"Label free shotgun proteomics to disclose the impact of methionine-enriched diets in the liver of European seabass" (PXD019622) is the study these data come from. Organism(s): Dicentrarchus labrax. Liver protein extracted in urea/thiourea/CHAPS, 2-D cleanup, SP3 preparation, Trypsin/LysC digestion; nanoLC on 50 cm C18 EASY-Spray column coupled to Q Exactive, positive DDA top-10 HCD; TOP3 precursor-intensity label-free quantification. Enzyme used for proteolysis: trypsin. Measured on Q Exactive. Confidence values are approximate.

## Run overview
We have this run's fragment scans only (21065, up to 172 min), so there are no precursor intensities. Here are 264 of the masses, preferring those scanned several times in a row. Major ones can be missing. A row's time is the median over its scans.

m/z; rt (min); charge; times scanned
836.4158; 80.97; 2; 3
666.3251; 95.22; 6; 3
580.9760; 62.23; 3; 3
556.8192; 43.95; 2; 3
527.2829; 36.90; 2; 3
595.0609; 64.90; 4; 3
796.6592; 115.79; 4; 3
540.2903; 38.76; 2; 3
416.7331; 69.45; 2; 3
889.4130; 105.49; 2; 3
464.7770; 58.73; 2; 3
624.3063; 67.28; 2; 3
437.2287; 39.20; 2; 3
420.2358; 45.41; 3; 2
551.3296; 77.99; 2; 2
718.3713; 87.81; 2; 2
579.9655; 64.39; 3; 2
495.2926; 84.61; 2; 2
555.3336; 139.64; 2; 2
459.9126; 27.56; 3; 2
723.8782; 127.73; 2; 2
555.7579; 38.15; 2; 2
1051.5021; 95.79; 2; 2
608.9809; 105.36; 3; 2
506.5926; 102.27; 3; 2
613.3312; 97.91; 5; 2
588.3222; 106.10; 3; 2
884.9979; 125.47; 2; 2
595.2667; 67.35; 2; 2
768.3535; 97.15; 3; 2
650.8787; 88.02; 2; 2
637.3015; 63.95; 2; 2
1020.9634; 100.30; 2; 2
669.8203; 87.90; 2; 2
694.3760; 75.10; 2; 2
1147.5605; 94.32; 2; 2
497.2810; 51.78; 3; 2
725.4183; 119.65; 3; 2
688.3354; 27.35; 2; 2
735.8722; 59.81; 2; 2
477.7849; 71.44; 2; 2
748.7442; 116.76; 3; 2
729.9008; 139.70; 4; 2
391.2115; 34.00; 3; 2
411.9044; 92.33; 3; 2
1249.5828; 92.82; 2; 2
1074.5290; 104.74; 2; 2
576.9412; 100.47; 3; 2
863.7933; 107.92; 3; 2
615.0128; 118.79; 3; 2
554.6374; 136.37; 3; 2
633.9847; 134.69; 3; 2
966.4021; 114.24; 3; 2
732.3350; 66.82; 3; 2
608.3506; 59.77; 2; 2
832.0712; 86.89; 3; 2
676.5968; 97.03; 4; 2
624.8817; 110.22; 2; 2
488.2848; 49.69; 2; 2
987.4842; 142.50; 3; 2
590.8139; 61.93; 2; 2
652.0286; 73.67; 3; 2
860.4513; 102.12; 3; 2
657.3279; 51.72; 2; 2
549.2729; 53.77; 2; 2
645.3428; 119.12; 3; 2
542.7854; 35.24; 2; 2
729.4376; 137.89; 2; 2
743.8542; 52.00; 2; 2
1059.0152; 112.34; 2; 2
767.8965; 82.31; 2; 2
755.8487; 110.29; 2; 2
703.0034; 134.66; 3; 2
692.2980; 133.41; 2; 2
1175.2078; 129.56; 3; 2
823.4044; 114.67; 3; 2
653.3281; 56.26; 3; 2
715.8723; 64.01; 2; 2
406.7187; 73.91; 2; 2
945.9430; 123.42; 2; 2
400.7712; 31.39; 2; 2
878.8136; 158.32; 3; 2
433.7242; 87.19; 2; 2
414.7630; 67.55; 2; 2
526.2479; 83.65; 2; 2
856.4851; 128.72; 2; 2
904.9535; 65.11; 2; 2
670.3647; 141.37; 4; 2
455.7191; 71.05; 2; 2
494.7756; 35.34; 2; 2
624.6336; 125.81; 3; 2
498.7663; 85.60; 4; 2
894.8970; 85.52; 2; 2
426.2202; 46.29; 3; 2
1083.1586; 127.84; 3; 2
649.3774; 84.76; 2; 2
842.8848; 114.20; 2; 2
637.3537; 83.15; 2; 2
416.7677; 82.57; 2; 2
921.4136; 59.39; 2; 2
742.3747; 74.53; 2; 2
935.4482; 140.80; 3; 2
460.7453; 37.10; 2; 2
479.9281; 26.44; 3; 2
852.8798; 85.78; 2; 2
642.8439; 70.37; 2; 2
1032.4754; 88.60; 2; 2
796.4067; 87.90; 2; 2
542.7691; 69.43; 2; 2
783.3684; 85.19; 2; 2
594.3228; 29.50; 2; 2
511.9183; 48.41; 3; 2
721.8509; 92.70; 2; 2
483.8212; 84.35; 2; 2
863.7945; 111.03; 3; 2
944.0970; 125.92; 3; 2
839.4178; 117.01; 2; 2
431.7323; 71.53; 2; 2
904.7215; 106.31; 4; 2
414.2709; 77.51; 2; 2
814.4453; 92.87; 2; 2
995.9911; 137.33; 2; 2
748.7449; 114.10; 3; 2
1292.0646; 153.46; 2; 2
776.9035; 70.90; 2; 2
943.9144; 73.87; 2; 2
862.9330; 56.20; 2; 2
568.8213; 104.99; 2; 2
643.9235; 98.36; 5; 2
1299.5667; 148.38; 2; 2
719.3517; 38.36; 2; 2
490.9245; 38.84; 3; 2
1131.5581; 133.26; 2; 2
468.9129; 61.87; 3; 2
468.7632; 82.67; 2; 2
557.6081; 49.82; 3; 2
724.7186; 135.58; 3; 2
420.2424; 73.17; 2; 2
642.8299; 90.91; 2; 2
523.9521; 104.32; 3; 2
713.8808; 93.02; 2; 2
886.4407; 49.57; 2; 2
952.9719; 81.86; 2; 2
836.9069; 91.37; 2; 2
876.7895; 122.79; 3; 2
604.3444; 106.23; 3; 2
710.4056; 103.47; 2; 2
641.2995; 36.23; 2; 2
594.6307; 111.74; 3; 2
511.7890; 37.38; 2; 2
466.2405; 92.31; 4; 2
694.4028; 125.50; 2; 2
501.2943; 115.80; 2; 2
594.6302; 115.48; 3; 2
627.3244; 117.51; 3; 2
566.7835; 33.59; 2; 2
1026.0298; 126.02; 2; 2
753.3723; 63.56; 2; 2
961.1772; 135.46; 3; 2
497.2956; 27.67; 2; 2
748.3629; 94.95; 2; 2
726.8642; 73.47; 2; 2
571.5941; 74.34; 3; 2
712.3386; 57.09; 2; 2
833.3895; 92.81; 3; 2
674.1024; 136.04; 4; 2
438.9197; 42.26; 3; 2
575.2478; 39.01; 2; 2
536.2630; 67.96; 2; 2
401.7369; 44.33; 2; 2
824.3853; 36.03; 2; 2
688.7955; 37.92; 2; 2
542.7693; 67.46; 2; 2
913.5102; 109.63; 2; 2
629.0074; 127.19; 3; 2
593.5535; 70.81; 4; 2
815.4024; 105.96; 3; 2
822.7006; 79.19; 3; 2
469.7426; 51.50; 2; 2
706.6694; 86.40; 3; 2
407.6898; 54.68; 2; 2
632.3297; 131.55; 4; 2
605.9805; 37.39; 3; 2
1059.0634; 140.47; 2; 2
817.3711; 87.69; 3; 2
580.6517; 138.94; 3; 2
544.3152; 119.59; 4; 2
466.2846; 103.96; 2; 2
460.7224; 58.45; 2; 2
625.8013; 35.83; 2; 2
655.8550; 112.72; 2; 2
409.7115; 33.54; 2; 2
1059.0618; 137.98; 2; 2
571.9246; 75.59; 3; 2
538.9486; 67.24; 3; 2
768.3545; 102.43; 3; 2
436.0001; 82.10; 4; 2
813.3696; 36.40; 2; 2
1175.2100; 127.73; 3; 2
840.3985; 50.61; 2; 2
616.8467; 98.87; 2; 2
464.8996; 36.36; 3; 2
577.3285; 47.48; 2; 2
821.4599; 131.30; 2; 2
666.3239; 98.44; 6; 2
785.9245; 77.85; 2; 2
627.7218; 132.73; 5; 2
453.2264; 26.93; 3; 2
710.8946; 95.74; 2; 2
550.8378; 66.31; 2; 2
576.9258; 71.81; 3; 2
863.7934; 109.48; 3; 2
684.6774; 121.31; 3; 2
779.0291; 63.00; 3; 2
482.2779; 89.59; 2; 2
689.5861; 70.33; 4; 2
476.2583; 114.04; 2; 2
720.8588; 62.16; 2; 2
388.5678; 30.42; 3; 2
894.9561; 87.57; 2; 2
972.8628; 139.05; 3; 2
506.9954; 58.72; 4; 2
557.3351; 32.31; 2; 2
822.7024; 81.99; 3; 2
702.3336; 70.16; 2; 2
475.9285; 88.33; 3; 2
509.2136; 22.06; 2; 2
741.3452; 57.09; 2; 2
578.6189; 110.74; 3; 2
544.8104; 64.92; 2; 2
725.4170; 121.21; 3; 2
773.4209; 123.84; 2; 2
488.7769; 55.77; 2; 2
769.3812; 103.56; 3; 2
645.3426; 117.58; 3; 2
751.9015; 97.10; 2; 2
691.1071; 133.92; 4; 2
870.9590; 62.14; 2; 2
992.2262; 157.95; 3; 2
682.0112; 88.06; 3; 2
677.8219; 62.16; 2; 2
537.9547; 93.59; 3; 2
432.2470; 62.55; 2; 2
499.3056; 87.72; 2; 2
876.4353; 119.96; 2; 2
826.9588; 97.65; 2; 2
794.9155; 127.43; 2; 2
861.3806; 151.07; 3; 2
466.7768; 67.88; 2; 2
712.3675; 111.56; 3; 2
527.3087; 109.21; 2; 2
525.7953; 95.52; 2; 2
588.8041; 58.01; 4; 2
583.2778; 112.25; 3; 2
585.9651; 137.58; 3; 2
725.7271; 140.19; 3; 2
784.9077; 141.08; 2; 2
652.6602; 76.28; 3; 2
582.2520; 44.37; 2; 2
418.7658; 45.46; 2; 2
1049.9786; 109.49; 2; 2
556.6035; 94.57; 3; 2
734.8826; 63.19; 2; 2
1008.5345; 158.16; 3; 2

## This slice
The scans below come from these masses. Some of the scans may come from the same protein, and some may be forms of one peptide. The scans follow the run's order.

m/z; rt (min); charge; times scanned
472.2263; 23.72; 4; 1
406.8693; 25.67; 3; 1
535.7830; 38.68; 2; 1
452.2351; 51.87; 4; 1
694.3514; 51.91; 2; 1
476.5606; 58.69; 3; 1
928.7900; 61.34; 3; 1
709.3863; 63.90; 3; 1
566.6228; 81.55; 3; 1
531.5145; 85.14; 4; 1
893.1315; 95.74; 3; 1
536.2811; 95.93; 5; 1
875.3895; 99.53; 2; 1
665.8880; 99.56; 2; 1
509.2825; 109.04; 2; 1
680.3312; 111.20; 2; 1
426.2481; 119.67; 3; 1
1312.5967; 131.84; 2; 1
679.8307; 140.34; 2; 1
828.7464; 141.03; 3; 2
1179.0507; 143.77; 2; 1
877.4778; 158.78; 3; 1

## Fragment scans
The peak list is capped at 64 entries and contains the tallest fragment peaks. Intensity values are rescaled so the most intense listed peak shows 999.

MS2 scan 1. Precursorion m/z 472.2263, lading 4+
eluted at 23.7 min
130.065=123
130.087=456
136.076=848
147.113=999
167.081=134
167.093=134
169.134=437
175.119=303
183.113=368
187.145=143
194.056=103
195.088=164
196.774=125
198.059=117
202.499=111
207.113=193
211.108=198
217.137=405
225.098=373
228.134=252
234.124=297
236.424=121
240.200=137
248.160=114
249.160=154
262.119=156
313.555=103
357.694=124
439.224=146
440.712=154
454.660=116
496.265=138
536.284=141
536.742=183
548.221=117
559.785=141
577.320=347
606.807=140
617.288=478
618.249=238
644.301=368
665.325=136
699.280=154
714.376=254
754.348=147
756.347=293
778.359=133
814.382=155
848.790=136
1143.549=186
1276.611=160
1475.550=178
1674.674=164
Peak labels: 130.087 (y1-NH3) | 136.076 (imm(Y)) | 147.113 (y1) | 211.108 (b2-NH3) | 228.134 (b2) | 357.694 (y6++) | 439.224 (y7++) | 440.712 (b8++) | 577.320 (y5) | 644.301 (y11++) | 714.376 (y6) | 756.347 (y13++) | 1143.549 (y9)
Peptide candidates:
* LNFSHGSHEYHSETIK 0.99

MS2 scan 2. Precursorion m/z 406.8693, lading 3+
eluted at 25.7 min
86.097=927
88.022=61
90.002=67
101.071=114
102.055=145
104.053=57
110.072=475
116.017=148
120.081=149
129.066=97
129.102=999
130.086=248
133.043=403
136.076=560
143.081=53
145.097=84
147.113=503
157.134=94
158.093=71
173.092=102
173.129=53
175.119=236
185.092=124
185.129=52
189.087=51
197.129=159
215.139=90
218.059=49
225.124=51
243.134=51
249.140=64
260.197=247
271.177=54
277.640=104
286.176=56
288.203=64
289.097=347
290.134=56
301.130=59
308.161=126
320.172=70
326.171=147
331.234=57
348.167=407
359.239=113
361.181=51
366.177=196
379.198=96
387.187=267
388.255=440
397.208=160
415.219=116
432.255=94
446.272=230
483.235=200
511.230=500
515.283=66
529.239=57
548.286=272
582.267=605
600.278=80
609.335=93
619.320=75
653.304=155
Peak labels: 86.097 (imm(L/I)) | 101.071 (GA-CO internal) | 102.055 (a1) | 110.072 (imm(H)) | 129.066 (GA internal) | 129.102 (y1-H2O) | 130.086 (y1-NH3) | 133.043 (imm(C(cam))) | 136.076 (imm(Y)) | 143.081 (AA internal) | 147.113 (y1) | 157.134 (AL-CO internal) | 185.129 (AL internal) | 218.059 (C[Carbamidomethyl]G internal) | 260.197 (y2) | 289.097 (AC[Carbamidomethyl]G internal) | 301.130 (HY internal) | 331.234 (y3) | 348.167 (b3-H2O) | 366.177 (b3) | 388.255 (y4) | 511.230 (b4-H2O) | 529.239 (b4) | 548.286 (y5) | 582.267 (b5-H2O) | 600.278 (b5) | 619.320 (y6) | 653.304 (b6-H2O)
Peptide candidates:
* EVHYAAC[Carbamidomethyl]GALK 0.99

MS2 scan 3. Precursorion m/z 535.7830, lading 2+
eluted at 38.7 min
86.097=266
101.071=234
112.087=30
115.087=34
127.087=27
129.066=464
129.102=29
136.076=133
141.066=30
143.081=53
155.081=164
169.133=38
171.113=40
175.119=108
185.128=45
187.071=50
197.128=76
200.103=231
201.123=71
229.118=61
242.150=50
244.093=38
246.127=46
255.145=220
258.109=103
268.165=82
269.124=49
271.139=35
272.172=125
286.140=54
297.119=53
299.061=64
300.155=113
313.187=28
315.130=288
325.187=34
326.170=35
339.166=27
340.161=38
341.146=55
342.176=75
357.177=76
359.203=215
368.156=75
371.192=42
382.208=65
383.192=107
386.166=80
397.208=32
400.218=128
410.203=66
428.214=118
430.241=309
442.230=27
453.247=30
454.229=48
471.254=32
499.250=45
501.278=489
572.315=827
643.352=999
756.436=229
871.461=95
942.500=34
Peak labels: 86.097 (imm(L/I)) | 101.071 (a2) | 112.087 (imm(R-NH3)) | 115.087 (AA-CO internal) | 129.066 (b2) | 143.081 (AA internal) | 175.119 (y1) | 185.128 (LA internal) | 187.071 (AD internal) | 200.103 (b3) | 201.123 (DL-CO internal) | 229.118 (DL internal) | 255.145 (y2-NH3) | 258.109 (AAD internal) | 272.172 (y2) | 297.119 (b4-H2O) | 300.155 (ADL internal) | 315.130 (b4) | 342.176 (y3-NH3) | 359.203 (y3) | 371.192 (AADL internal) | 400.218 (a5) | 410.203 (b5-H2O) | 428.214 (b5) | 430.241 (y4) | 471.254 (a6) | 499.250 (b6) | 501.278 (y5) | 572.315 (y6) | 643.352 (y7) | 756.436 (y8) | 871.461 (y9) | 942.500 (y10)
Peptide candidates:
* GAADLAAAASPR 0.75
* something unlisted 0.25

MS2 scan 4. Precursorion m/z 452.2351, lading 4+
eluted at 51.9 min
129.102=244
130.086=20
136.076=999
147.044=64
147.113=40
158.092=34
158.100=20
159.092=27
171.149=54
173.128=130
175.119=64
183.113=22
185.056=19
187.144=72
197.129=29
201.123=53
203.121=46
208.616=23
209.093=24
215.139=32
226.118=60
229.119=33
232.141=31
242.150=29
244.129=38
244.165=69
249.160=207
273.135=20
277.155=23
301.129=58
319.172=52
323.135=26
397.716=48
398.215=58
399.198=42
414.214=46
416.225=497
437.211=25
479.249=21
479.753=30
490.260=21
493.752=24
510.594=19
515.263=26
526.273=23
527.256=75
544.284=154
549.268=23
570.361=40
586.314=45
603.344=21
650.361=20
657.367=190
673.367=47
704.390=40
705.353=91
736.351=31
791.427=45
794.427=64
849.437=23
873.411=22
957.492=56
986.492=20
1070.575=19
Peak labels: 136.076 (imm(Y)) | 158.092 (y1-NH3) | 175.119 (y1) | 187.144 (TI-CO internal) | 197.129 (TI-H2O internal) | 201.123 (LD-CO internal) | 208.616 (y4++) | 215.139 (TI internal) | 226.118 (QP internal) | 229.119 (LD internal) | 232.141 (y2) | 242.150 (LQ internal) | 244.129 (DK internal) | 249.160 (a2) | 273.135 (YH-CO internal) | 277.155 (b2) | 301.129 (YH internal) | 319.172 (y3) | 397.716 (y7++) | 398.215 (y4-H2O) | 399.198 (y4-NH3) | 414.214 (IYH internal) | 416.225 (y4) | 479.249 (y8++) | 510.594 (y13+++) | 515.263 (TIYH internal) | 526.273 (y5-H2O) | 527.256 (y5-NH3) | 544.284 (y5) | 586.314 (y10++) | 650.361 (y11++) | 657.367 (y6) | 736.351 (b6) | 794.427 (y7) | 849.437 (b7) | 957.492 (y8) | 1070.575 (y9)
Peptide candidates:
* YLDDKTIYHLQPSGR 0.99

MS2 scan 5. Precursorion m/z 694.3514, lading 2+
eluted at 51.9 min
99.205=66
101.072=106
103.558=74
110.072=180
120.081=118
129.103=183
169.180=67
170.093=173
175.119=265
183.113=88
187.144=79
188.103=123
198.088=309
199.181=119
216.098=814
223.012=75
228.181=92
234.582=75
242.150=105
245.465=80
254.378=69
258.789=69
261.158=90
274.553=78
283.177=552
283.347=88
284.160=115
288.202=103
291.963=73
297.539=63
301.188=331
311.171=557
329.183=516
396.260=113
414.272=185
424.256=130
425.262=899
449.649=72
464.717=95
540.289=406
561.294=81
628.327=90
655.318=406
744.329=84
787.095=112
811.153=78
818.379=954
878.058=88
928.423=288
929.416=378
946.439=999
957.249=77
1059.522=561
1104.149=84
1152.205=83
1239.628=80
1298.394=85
Peak labels: 101.072 (imm(Q)) | 110.072 (imm(H)) | 175.119 (y1) | 188.103 (a3) | 198.088 (b3-H2O) | 216.098 (b3) | 242.150 (IQ internal) | 288.202 (y2) | 301.188 (a4) | 311.171 (b4-H2O) | 329.183 (b4) | 424.256 (b5-H2O) | 425.262 (y3) | 464.717 (y7-H2O++) | 540.289 (y4) | 628.327 (y10-H2O++) | 655.318 (y5) | 818.379 (y6) | 928.423 (y7-H2O) | 929.416 (y7-NH3) | 946.439 (y7) | 1059.522 (y8)
Peptide candidates:
* GGTLIQYDDHLR 0.99

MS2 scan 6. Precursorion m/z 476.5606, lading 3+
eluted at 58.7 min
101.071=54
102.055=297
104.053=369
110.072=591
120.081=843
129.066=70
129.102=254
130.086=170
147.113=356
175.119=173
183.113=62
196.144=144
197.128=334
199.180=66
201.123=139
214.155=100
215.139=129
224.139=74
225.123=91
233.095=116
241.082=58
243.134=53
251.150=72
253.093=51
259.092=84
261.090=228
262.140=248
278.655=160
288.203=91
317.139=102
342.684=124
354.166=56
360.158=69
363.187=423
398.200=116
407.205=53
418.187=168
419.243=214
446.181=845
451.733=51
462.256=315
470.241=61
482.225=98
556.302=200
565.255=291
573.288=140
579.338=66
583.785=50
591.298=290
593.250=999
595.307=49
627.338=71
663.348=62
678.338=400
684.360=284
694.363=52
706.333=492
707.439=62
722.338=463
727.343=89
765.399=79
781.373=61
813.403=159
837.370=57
Peak labels: 102.055 (imm(E)) | 104.053 (imm(M)) | 120.081 (imm(F)) | 129.102 (y1-H2O) | 130.086 (y1-NH3) | 147.113 (y1) | 183.113 (VT-H2O internal) | 201.123 (VT internal) | 233.095 (ME-CO internal) | 261.090 (ME internal) | 262.140 (y2) | 317.139 (b2) | 360.158 (MEV internal) | 363.187 (y3) | 418.187 (a3) | 446.181 (b3) | 462.256 (y4) | 565.255 (a4) | 573.288 (y5-H2O) | 591.298 (y5) | 593.250 (b4) | 678.338 (a5) | 706.333 (b5) | 722.338 (y6) | 837.370 (b6)
Peptide candidates:
* RC[Carbamidomethyl]EFIMEVTDK 0.99

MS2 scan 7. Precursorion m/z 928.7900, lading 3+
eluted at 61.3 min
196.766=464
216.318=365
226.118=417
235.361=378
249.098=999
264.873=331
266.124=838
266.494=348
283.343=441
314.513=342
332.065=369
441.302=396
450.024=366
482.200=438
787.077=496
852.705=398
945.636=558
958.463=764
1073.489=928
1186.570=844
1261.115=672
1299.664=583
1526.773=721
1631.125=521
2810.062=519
Peak labels: 249.098 (b2-NH3) | 266.124 (b2) | 482.200 (b4) | 958.463 (y7) | 1073.489 (y8) | 1186.570 (y9) | 1299.664 (y10)
Peptide candidates:
* HQSEIRPGEPEPQILDYQTQQYK 0.90

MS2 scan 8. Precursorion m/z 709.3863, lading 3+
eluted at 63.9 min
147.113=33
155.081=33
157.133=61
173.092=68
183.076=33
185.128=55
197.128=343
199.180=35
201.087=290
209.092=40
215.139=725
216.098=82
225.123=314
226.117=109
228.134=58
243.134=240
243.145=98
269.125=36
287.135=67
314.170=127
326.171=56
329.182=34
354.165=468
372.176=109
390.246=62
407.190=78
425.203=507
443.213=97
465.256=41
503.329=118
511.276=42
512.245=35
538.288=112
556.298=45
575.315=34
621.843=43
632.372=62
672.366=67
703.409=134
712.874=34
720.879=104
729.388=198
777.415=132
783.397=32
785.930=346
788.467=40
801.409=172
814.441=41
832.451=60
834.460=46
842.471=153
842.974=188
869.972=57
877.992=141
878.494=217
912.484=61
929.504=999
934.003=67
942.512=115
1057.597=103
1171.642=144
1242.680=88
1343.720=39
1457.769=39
Peak labels: 147.113 (y1) | 155.081 (TA-H2O internal) | 157.133 (AL-CO internal) | 173.092 (TA internal) | 183.076 (EA-H2O internal) | 185.128 (AL internal) | 201.087 (EA internal) | 215.139 (a2) | 216.098 (NT internal) | 225.123 (b2-H2O) | 228.134 (LN internal) | 243.134 (b2) | 243.145 (NK internal) | 269.125 (NTA-H2O internal) | 287.135 (NTA internal) | 314.170 (LEA internal) | 329.182 (LNT internal) | 354.165 (b3-H2O) | 372.176 (b3) | 390.246 (y3) | 425.203 (b4-H2O) | 443.213 (b4) | 465.256 (y8++) | 503.329 (y4) | 538.288 (b5-H2O) | 556.298 (b5) | 621.843 (y11++) | 632.372 (y5) | 672.366 (y12++) | 703.409 (y6) | 720.879 (y13-NH3++) | 729.388 (y13++) | 777.415 (y14-NH3++) | 785.930 (y14++) | 814.441 (y7-H2O) | 832.451 (y7) | 842.471 (y15++) | 842.974 (y15++ isotope) | 877.992 (y16++) | 878.494 (y16++ isotope) | 929.504 (y8) | 934.003 (y17-NH3++) | 942.512 (y17++) | 1057.597 (y9) | 1171.642 (y10) | 1242.680 (y11) | 1343.720 (y12) | 1457.769 (y13)
Peptide candidates:
* ELEALLNTANKPEAEISRK 0.99

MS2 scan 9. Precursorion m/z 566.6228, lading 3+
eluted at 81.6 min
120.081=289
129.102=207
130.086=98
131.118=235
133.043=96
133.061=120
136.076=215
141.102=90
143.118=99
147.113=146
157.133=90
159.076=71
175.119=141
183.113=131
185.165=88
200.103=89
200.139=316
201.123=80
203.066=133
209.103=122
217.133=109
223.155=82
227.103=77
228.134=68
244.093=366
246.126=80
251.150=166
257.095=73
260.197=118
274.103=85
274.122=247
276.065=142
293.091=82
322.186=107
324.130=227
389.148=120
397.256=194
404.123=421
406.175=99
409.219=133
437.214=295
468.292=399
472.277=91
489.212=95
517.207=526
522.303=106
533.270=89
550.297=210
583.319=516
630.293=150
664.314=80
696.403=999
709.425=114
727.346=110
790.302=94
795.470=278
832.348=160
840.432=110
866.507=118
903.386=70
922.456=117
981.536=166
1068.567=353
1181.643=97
Peak labels: 129.102 (y1-H2O) | 130.086 (y1-NH3) | 133.043 (imm(C(cam))) | 147.113 (y1) | 183.113 (IS-H2O internal) | 201.123 (IS internal) | 203.066 (SD internal) | 209.103 (AH internal) | 223.155 (HL-CO internal) | 244.093 (DQ internal) | 246.126 (a2) | 251.150 (HL internal) | 260.197 (y2) | 274.103 (SDA internal) | 274.122 (b2) | 276.065 (C[Carbamidomethyl]D internal) | 322.186 (AHL internal) | 324.130 (DAH internal) | 389.148 (b3) | 397.256 (y3) | 404.123 (C[Carbamidomethyl]DQ internal) | 437.214 (LDAH internal) | 468.292 (y4) | 489.212 (a4) | 517.207 (b4) | 583.319 (y5) | 630.293 (b5) | 696.403 (y6) | 795.470 (y7) | 832.348 (b7) | 866.507 (y8) | 903.386 (b8) | 981.536 (y9) | 1068.567 (y10) | 1181.643 (y11)
Peptide candidates:
* IC[Carbamidomethyl]DQISDAVLDAHLK 0.99

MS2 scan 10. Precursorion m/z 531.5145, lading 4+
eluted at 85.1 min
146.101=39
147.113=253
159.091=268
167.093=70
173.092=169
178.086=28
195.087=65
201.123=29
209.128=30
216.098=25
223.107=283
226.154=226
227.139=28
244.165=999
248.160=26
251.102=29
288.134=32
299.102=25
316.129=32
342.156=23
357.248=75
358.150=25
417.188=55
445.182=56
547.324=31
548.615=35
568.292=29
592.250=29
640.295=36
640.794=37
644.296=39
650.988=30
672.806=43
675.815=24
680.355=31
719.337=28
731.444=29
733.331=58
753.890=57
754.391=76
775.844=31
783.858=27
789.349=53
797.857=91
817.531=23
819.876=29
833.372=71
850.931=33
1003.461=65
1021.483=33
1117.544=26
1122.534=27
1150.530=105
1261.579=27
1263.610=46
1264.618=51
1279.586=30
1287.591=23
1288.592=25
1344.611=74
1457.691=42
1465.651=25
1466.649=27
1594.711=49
Peak labels: 147.113 (y1) | 159.091 (imm(W)) | 167.093 (GH-CO internal) | 173.092 (b2) | 195.087 (GH internal) | 223.107 (SY-CO internal) | 226.154 (y2-H2O) | 227.139 (y2-NH3) | 244.165 (y2) | 251.102 (SY internal) | 288.134 (TW internal) | 316.129 (WE internal) | 342.156 (GHF internal) | 357.248 (y3) | 358.150 (YGH internal) | 445.182 (SYGH internal) | 548.615 (y13+++) | 650.988 (y16+++) | 675.815 (b12++) | 680.355 (y11++) | 753.890 (y12++) | 754.391 (y12++ isotope) | 850.931 (y14++)
Peptide candidates:
* TASYGHFGRPEFTWEIPK 0.99

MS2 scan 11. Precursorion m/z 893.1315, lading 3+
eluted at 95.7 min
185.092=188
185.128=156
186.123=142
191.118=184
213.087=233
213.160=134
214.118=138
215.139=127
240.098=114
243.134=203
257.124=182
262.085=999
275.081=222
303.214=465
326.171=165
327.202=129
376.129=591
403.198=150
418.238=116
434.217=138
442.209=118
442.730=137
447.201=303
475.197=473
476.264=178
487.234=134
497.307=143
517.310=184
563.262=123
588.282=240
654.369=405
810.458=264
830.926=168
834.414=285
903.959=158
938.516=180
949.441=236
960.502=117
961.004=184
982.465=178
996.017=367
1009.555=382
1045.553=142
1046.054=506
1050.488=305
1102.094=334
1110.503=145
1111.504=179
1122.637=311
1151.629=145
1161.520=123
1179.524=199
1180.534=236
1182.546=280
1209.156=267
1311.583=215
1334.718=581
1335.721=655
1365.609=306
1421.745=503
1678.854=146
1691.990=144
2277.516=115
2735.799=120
Peak labels: 185.092 (SP internal) | 185.128 (AL internal) | 186.123 (NV-CO internal) | 213.087 (PD internal) | 213.160 (VL internal) | 214.118 (NV internal) | 215.139 (LE-CO internal) | 243.134 (LE internal) | 257.124 (QQ internal) | 262.085 (b2) | 275.081 (C[Carbamidomethyl]N internal) | 303.214 (y2) | 326.171 (PDI internal) | 327.202 (NVL internal) | 376.129 (b3) | 418.238 (y3) | 447.201 (a4) | 475.197 (b4) | 487.234 (C[Carbamidomethyl]NVL internal) | 517.310 (y4) | 588.282 (b5) | 654.369 (y5) | 810.458 (y7) | 830.926 (y15-NH3++) | 903.959 (y16++) | 938.516 (y8) | 960.502 (y17++) | 961.004 (y17++ isotope) | 996.017 (y18++) | 1009.555 (y9) | 1045.553 (y19++) | 1102.094 (y20++) | 1122.637 (y10) | 1151.629 (y21++) | 1334.718 (y12) | 1335.721 (y12 isotope) | 1421.745 (y13)
Peptide candidates:
* TC[Carbamidomethyl]NVLVALEQQSPDIAQGVHVDRK 0.99

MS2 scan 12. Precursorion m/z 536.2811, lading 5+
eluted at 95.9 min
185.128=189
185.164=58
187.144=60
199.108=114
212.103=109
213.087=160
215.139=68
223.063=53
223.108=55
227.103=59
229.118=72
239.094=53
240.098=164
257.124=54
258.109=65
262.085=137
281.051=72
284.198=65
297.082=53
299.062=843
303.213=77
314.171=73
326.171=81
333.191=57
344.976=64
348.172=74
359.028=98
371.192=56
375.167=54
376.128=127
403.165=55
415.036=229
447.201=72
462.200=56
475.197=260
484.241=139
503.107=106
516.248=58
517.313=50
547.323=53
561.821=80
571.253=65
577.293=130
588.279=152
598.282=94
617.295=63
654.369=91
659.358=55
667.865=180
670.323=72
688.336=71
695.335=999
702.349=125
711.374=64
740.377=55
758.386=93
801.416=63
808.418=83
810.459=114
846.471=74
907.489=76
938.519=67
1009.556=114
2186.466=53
Same neutral mass as scan 11, in a different charge state and at about the same time. Shared peaks include that scan's b4, b5, y2, y4, y5, y7, y8 and y9.
Peak labels: 257.124 (AQG internal) | 262.085 (b2) | 284.198 (LVA internal) | 303.213 (y2) | 314.171 (ALE internal) | 326.171 (PDI internal) | 371.192 (LEQ internal) | 376.128 (b3) | 447.201 (a4) | 475.197 (b4) | 517.313 (y4) | 561.821 (y10++) | 571.253 (b5-NH3) | 588.279 (b5) | 654.369 (y5) | 659.358 (y12-NH3++) | 667.865 (y12++) | 670.323 (b6-NH3) | 711.374 (y13++) | 740.377 (b7-H2O) | 758.386 (b7) | 810.459 (y7) | 938.519 (y8) | 1009.556 (y9)
Peptide candidates:
* TC[Carbamidomethyl]NVLVALEQQSPDIAQGVHVDRK 0.99

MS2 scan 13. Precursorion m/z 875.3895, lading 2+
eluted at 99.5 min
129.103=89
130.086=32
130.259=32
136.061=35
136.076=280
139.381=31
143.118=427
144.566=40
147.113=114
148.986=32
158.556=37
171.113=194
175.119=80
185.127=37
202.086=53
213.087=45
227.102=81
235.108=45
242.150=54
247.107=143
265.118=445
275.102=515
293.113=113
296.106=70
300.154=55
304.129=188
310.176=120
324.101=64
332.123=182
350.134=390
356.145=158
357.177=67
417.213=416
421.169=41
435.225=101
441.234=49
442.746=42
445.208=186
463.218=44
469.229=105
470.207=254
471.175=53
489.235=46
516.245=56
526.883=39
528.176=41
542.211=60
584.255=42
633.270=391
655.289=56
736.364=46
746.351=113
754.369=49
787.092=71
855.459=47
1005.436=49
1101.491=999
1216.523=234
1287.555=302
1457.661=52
Peak labels: 129.103 (y1-H2O) | 130.086 (y1-NH3) | 136.076 (imm(Y)) | 143.118 (GI-CO internal) | 147.113 (y1) | 171.113 (GI internal) | 185.127 (IA internal) | 213.087 (DP internal) | 227.102 (PE internal) | 242.150 (GIA internal) | 265.118 (a2) | 275.102 (b2-H2O) | 293.113 (b2) | 296.106 (YC[Carbamidomethyl]-CO internal) | 300.154 (IAD internal) | 310.176 (y2) | 324.101 (YC[Carbamidomethyl] internal) | 332.123 (b3-H2O) | 350.134 (b3) | 356.145 (PEE internal) | 357.177 (GIAD internal) | 435.225 (a4) | 445.208 (b4-H2O) | 463.218 (b4) | 469.229 (PEEI internal) | 470.207 (y3) | 471.175 (DPEE internal) | 516.245 (b5-H2O) | 633.270 (y4) | 746.351 (y5) | 1101.491 (y8) | 1216.523 (y9) | 1287.555 (y10) | 1457.661 (y12)
Peptide candidates:
* EYGIADPEEIYC[Carbamidomethyl]YK 0.99

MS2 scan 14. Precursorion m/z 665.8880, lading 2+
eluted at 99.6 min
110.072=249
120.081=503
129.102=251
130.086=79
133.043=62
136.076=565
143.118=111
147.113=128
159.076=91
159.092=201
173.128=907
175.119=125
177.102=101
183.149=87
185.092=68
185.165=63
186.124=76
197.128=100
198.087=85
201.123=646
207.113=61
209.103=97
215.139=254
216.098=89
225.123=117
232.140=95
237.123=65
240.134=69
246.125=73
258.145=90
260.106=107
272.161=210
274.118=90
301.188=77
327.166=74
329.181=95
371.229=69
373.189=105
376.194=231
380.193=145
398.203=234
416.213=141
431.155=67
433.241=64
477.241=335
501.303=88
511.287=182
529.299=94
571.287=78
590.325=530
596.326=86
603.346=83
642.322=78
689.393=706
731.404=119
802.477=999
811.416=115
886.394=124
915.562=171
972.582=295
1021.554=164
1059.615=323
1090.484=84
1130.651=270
Peak labels: 159.076 (AS internal) | 173.128 (a2) | 175.119 (y1) | 197.128 (LT-H2O internal) | 198.087 (ASG-H2O internal) | 201.123 (b2) | 215.139 (LT internal) | 216.098 (ASG internal) | 232.140 (y2) | 240.134 (SGI-H2O internal) | 258.145 (SGI internal) | 272.161 (b3) | 329.181 (LASG internal) | 371.229 (SGII internal) | 376.194 (y4) | 398.203 (b5-H2O) | 416.213 (b5) | 477.241 (y5) | 501.303 (a6) | 511.287 (b6-H2O) | 529.299 (b6) | 590.325 (y6) | 689.393 (y7) | 802.477 (y8) | 915.562 (y9) | 972.582 (y10) | 1059.615 (y11) | 1130.651 (y12)
Peptide candidates:
* SLASGIIVLTGSGR 0.99
Apparently also in the isolation window: ELGFDEAFNYK/2 at m/z 666.81, with 147.113 (y1) | 571.287 (y4) | 642.322 (y5) | 886.394 (y7) | 1090.484 (y9)

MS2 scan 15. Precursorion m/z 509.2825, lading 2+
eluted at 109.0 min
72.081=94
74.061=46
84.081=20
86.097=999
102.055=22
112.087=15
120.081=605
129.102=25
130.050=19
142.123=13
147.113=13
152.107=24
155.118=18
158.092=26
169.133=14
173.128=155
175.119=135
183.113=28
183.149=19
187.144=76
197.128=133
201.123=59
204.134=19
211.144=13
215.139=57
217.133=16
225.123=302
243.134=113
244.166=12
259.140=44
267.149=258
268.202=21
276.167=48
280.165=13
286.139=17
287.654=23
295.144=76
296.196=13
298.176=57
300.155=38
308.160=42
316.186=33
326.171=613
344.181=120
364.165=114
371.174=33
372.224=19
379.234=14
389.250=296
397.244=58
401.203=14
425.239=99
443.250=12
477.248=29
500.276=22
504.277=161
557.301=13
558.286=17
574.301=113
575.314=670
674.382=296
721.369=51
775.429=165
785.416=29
Peak labels: 72.081 (imm(V)) | 74.061 (imm(T)) | 86.097 (imm(L/I)) | 102.055 (a1) | 112.087 (imm(R-NH3)) | 130.050 (b1) | 158.092 (y1-NH3) | 173.128 (TV-CO internal) | 175.119 (y1) | 183.113 (TV-H2O internal) | 201.123 (TV internal) | 215.139 (a2) | 225.123 (b2-H2O) | 243.134 (b2) | 259.140 (y2-NH3) | 276.167 (y2) | 286.139 (VAD internal) | 300.155 (ADL internal) | 316.186 (a3) | 326.171 (b3-H2O) | 344.181 (b3) | 372.224 (y3-NH3) | 389.250 (y3) | 401.203 (ADLT internal) | 425.239 (b4-H2O) | 443.250 (b4) | 500.276 (precursor-H2O++) | 504.277 (y4) | 557.301 (y5-H2O) | 558.286 (y5-NH3) | 575.314 (y5) | 674.382 (y6) | 775.429 (y7)
Peptide candidates:
* [Acetyl]-SLTVADLTR 0.99
Apparently also in the isolation window: FFFPLC[Carbamidomethyl]GK/2 at m/z 508.26, with 147.113 (y1) | 204.134 (y2) | 295.144 (b2) | 364.165 (y3) | 477.248 (y4) | 574.301 (y5) | 721.369 (y6)

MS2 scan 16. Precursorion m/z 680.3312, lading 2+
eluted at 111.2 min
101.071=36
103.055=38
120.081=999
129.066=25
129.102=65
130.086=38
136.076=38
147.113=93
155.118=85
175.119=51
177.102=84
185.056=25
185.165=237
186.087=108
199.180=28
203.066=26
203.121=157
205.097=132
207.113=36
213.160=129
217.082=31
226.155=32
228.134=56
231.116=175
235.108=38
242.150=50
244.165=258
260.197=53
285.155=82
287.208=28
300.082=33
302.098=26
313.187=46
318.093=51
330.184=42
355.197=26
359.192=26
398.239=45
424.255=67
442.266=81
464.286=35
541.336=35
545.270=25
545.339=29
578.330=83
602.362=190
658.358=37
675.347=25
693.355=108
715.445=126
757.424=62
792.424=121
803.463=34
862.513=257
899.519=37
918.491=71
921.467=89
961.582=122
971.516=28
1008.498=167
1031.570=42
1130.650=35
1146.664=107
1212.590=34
Peak labels: 120.081 (imm(F)) | 129.102 (y1-H2O) | 130.086 (y1-NH3) | 147.113 (y1) | 177.102 (a2) | 205.097 (b2) | 260.197 (y2) | 464.286 (y4) | 578.330 (y5) | 675.347 (y6-H2O) | 693.355 (y6) | 792.424 (y7) | 921.467 (y8) | 1008.498 (y9) | 1212.590 (y11)
Peptide candidates:
* FGFSEVDNGFLK 0.99

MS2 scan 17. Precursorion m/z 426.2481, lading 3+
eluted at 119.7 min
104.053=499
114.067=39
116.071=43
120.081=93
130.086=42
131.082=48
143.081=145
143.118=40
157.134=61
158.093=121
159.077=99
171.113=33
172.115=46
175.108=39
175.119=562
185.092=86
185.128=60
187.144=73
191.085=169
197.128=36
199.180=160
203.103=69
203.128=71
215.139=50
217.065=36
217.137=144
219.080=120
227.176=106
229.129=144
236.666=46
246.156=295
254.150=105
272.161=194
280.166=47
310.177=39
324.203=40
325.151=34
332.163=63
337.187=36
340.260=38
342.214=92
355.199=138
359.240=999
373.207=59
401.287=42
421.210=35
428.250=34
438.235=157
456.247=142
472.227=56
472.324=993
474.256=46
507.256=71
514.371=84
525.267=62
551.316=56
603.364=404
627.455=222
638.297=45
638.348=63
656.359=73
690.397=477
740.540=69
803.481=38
Peak labels: 104.053 (imm(M)) | 131.082 (a2) | 143.118 (GL-CO internal) | 157.134 (LA-CO internal) | 158.093 (y1-NH3) | 159.077 (b2) | 171.113 (GL internal) | 175.108 (TT-CO internal) | 175.119 (y1) | 185.092 (TT-H2O internal) | 185.128 (LA internal) | 187.144 (LT-CO internal) | 191.085 (SM-CO internal) | 197.128 (LT-H2O internal) | 199.180 (IL-CO internal) | 203.103 (TT internal) | 215.139 (LT internal) | 219.080 (SM internal) | 227.176 (IL internal) | 229.129 (y2-NH3) | 236.666 (y4++) | 246.156 (y2) | 254.150 (b3-H2O) | 272.161 (b3) | 332.163 (LSM internal) | 337.187 (y6-NH3++) | 342.214 (y3-NH3) | 355.199 (b4-H2O) | 359.240 (y3) | 373.207 (b4) | 456.247 (b5-H2O) | 472.324 (y4) | 474.256 (b5) | 551.316 (y10-NH3++) | 603.364 (y5) | 656.359 (b7-H2O) | 690.397 (y6) | 803.481 (y7)
Peptide candidates:
* TGLTTLSMILAR 0.99

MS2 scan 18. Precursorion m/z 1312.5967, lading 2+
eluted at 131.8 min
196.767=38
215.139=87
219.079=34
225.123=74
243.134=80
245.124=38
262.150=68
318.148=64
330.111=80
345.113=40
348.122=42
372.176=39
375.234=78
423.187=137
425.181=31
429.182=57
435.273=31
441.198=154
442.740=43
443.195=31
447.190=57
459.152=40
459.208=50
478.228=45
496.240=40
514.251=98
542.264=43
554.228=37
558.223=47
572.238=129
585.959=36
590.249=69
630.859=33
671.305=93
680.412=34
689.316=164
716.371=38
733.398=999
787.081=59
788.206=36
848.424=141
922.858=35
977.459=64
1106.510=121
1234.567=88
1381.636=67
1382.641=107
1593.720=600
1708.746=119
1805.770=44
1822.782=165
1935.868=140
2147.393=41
Peak labels: 215.139 (a2) | 219.079 (SM internal) | 225.123 (b2-H2O) | 243.134 (b2) | 245.124 (y2-NH3) | 262.150 (y2) | 318.148 (SMV internal) | 330.111 (ESM-H2O internal) | 348.122 (ESM internal) | 372.176 (b3) | 375.234 (y3) | 441.198 (b4-H2O) | 447.190 (ESMV internal) | 459.208 (b4) | 572.238 (b5-H2O) | 590.249 (b5) | 671.305 (b6-H2O) | 689.316 (b6) | 716.371 (y6-NH3) | 733.398 (y6) | 848.424 (y7) | 977.459 (y8) | 1106.510 (y9) | 1234.567 (y10) | 1381.636 (y11) | 1382.641 (y11 isotope) | 1593.720 (y13) | 1708.746 (y14) | 1805.770 (y15-NH3) | 1822.782 (y15) | 1935.868 (y16)
Peptide candidates:
* EIESMVLNDPDFQEEDPNFLSR 0.99

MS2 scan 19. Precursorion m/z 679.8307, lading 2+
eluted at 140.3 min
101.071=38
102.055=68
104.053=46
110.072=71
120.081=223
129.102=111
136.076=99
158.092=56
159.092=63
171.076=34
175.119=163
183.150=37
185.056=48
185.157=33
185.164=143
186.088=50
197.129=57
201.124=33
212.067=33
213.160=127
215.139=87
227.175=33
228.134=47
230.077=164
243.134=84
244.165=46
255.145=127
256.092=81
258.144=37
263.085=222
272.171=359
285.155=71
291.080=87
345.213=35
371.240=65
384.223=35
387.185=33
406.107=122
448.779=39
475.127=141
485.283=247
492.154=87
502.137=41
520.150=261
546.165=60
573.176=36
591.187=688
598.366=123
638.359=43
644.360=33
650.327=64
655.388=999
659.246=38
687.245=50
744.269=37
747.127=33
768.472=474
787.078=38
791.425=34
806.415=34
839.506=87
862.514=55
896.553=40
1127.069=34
Peak labels: 120.081 (imm(F)) | 158.092 (y1-NH3) | 175.119 (y1) | 186.088 (NA internal) | 197.129 (VP internal) | 228.134 (IN internal) | 230.077 (DN internal) | 255.145 (y2-NH3) | 263.085 (a2) | 272.171 (y2) | 285.155 (GIN internal) | 291.080 (b2) | 371.240 (y3) | 384.223 (GINV internal) | 406.107 (b3) | 485.283 (y4) | 492.154 (a4) | 502.137 (b4-H2O) | 520.150 (b4) | 573.176 (b5-H2O) | 591.187 (b5) | 598.366 (y5) | 638.359 (y6-NH3) | 655.388 (y6) | 687.245 (b6-NH3) | 744.269 (b7-NH3) | 768.472 (y7) | 839.506 (y8)
Peptide candidates:
* C[Pyro-carbamidomethyl]FDNALGINVPR 0.75
* something unlisted 0.25

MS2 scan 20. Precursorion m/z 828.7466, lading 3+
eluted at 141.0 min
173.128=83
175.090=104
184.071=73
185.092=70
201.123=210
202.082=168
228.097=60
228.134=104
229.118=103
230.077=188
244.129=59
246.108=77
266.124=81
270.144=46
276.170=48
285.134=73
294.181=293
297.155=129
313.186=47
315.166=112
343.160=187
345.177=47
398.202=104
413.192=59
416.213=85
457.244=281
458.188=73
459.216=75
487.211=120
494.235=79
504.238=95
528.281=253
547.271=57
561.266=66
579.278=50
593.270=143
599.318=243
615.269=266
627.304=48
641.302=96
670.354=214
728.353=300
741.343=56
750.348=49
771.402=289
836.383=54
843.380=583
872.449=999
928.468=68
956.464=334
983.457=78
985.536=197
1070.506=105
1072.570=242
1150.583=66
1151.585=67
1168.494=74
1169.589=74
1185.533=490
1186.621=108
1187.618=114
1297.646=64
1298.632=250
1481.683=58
Peak labels: 173.128 (SI-CO internal) | 175.090 (a2) | 184.071 (NS-H2O internal) | 201.123 (SI internal) | 202.082 (NS internal) | 228.134 (IN internal) | 229.118 (LD internal) | 230.077 (ND internal) | 244.129 (TAA internal) | 266.124 (HQ internal) | 276.170 (y2-H2O) | 285.134 (FH internal) | 294.181 (y2) | 297.155 (LNS-H2O internal) | 315.166 (LNS internal) | 343.160 (DIN internal) | 345.177 (TTAA internal) | 413.192 (b7-H2O++) | 416.213 (NSIT internal) | 457.244 (y3) | 458.188 (DIND internal) | 459.216 (a4) | 487.211 (b4) | 494.235 (HQLD internal) | 528.281 (y4) | 593.270 (b10++) | 599.318 (y5) | 615.269 (b5) | 641.302 (b11-NH3++) | 670.354 (y6) | 728.353 (b6) | 741.343 (b13-H2O++) | 750.348 (b13++) | 771.402 (y7) | 843.380 (b7) | 872.449 (y8) | 928.468 (a8) | 956.464 (b8) | 985.536 (y9) | 1070.506 (b9) | 1072.570 (y10) | 1169.589 (y11-NH3) | 1185.533 (b10) | 1481.683 (b13-H2O)
Peptide candidates:
* AMFHQLDINDLNSITTAAAYFK 0.99

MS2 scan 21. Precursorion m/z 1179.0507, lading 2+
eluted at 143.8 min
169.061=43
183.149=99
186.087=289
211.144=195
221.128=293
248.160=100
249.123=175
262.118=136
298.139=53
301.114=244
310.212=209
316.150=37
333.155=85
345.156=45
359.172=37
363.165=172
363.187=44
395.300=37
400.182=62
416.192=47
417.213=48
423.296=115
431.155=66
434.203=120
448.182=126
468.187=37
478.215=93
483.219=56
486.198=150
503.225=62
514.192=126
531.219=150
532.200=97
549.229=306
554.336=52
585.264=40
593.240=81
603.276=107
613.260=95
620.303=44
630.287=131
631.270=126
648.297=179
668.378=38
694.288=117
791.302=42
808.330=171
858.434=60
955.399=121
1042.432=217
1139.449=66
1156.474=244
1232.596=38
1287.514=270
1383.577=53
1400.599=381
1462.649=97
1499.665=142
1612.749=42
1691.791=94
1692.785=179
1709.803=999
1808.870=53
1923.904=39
Peak labels: 183.149 (PL-CO internal) | 186.087 (NA internal) | 211.144 (PL internal) | 221.128 (a2) | 248.160 (y2) | 249.123 (b2) | 262.118 (FN internal) | 301.114 (NAD internal) | 310.212 (VPL internal) | 333.155 (FNA internal) | 345.156 (b3-H2O) | 359.172 (LMN internal) | 363.165 (b3) | 363.187 (y3) | 400.182 (NADV internal) | 416.192 (b4-H2O) | 423.296 (PLVL internal) | 434.203 (b4) | 448.182 (FNAD internal) | 478.215 (y4) | 531.219 (b5-H2O) | 532.200 (b5-NH3) | 549.229 (b5) | 554.336 (PLVLM internal) | 593.240 (y5) | 620.303 (a6) | 630.287 (b6-H2O) | 631.270 (b6-NH3) | 648.297 (b6) | 668.378 (PLVLMN internal) | 694.288 (y6) | 791.302 (y7-NH3) | 808.330 (y7) | 858.434 (b8) | 955.399 (y8) | 1042.432 (y9) | 1139.449 (y10-NH3) | 1156.474 (y10) | 1287.514 (y11) | 1383.577 (y12-NH3) | 1400.599 (y12) | 1499.665 (y13) | 1612.749 (y14) | 1691.791 (y15-H2O) | 1692.785 (y15-NH3) | 1709.803 (y15) | 1808.870 (y16) | 1923.904 (y17)
Peptide candidates:
* TFNADVPLVLMNSFNTDDDTK 0.99

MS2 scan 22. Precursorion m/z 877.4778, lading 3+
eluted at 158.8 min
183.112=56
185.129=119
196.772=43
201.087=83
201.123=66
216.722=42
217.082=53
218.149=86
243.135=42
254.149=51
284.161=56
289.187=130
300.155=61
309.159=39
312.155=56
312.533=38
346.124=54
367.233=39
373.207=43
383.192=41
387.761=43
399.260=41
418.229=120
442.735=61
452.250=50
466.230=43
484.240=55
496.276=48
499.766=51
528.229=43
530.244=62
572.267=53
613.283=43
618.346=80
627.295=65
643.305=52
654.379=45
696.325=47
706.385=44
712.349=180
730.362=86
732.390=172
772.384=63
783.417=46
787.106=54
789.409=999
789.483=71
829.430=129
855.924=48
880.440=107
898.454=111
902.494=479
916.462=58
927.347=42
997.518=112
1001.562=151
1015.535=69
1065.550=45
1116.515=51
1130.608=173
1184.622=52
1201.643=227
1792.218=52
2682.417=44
Peak labels: 185.129 (b2) | 201.087 (AE internal) | 201.123 (y2-NH3) | 217.082 (SE internal) | 218.149 (y2) | 243.135 (LE internal) | 254.149 (b3-H2O) | 289.187 (y3) | 300.155 (AEV internal) | 346.124 (SEE internal) | 373.207 (STLA internal) | 383.192 (b4-H2O) | 399.260 (VSVL internal) | 418.229 (y4) | 530.244 (b5) | 613.283 (b6-H2O) | 618.346 (y6) | 712.349 (b7-H2O) | 730.362 (b7) | 732.390 (y7) | 772.384 (y8-NH3) | 789.409 (y8) | 829.430 (b8) | 898.454 (b9-H2O) | 902.494 (y9) | 916.462 (b9) | 997.518 (b10-H2O) | 1001.562 (y10) | 1015.535 (b10) | 1130.608 (y11) | 1184.622 (y12-NH3) | 1201.643 (y12)
Peptide candidates:
* ALSEETVVSVLSTLAEVLGNSLEAAK 0.99

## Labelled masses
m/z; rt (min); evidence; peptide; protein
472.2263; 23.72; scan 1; LNFSHGSHEYHSETIK; pkma
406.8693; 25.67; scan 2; EVHYAAC[Carbamidomethyl]GALK; Catenin (cadherin-associated protein), delta 1 (A0A8C4H626)
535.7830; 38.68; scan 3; GAADLAAAASPR (uncertain); -
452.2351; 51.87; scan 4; YLDDKTIYHLQPSGR; mat1a
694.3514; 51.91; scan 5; GGTLIQYDDHLR; UTP--glucose-1-phosphate uridylyltransferase (A0A8P4GLJ1)
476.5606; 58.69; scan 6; RC[Carbamidomethyl]EFIMEVTDK; UTP--glucose-1-phosphate uridylyltransferase (A0A8P4GLJ1)
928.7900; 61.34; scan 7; HQSEIRPGEPEPQILDYQTQQYK; acox1
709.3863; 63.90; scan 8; ELEALLNTANKPEAEISRK; UTP--glucose-1-phosphate uridylyltransferase (A0A8P4GLJ1)
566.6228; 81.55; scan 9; IC[Carbamidomethyl]DQISDAVLDAHLK; mat1a
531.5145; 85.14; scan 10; TASYGHFGRPEFTWEIPK; mat1a
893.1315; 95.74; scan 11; TC[Carbamidomethyl]NVLVALEQQSPDIAQGVHVDRK; mat1a
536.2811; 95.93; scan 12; TC[Carbamidomethyl]NVLVALEQQSPDIAQGVHVDRK; mat1a
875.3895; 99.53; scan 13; EYGIADPEEIYC[Carbamidomethyl]YK; acox1
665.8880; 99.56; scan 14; SLASGIIVLTGSGR; pkma
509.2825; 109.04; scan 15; [Acetyl]-SLTVADLTR; UTP--glucose-1-phosphate uridylyltransferase (A0A8P4GLJ1)
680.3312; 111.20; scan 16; FGFSEVDNGFLK; acox1
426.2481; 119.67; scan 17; TGLTTLSMILAR; cbr1
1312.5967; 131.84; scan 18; EIESMVLNDPDFQEEDPNFLSR; acox1
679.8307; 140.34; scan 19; C[Pyro-carbamidomethyl]FDNALGINVPR (uncertain); a variant or close relative of UTP--glucose-1-phosphate uridylyltransferase (A0A8P4GLJ1), if the peptide is right
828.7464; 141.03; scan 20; AMFHQLDINDLNSITTAAAYFK; cbr1
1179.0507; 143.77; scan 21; TFNADVPLVLMNSFNTDDDTK; UTP--glucose-1-phosphate uridylyltransferase (A0A8P4GLJ1)
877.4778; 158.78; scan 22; ALSEETVVSVLSTLAEVLGNSLEAAK; a variant or close relative of Catenin (cadherin-associated protein), delta 1 (A0A8C4H626)

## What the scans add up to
- Scans 1 and 14: 2 peptides of Pyruvate kinase (pkma, A0A8C4EPV1). These scans cover residues 80-95 and 429-442 of its 537 residues.
- Scans 2 and 22: 2 peptides of Catenin (cadherin-associated protein), delta 1 (A0A8C4H626) or of its close relatives.
- Scans 4, 9, 10, 11 and 12: 4 peptides of S-adenosylmethionine synthase (mat1a, A0A8C4D990). These scans cover residues 25-39, 95-118, 227-241 and 366-383 of its 387 residues.
- Scans 5, 6, 8, 15 and 21: 5 peptides of UTP--glucose-1-phosphate uridylyltransferase (LOC127355046, A0A8P4GLJ1). These scans cover residues 2-10, 31-49, 148-168, 271-281 and 288-299 of its 504 residues. Scan 19 may belong here too.
- Scans 7, 13, 16 and 18: 4 peptides of Acyl-coenzyme A oxidase (acox1, A0A8C4HYT9). These scans cover residues 35-56, 76-89, 232-243 and 310-332 of its 663 residues.
- Scans 17 and 20: 2 peptides of carbonyl reductase (NADPH) (cbr1, A0A1L2DSA5). These scans cover residues 55-76 and 197-208 of its 275 residues.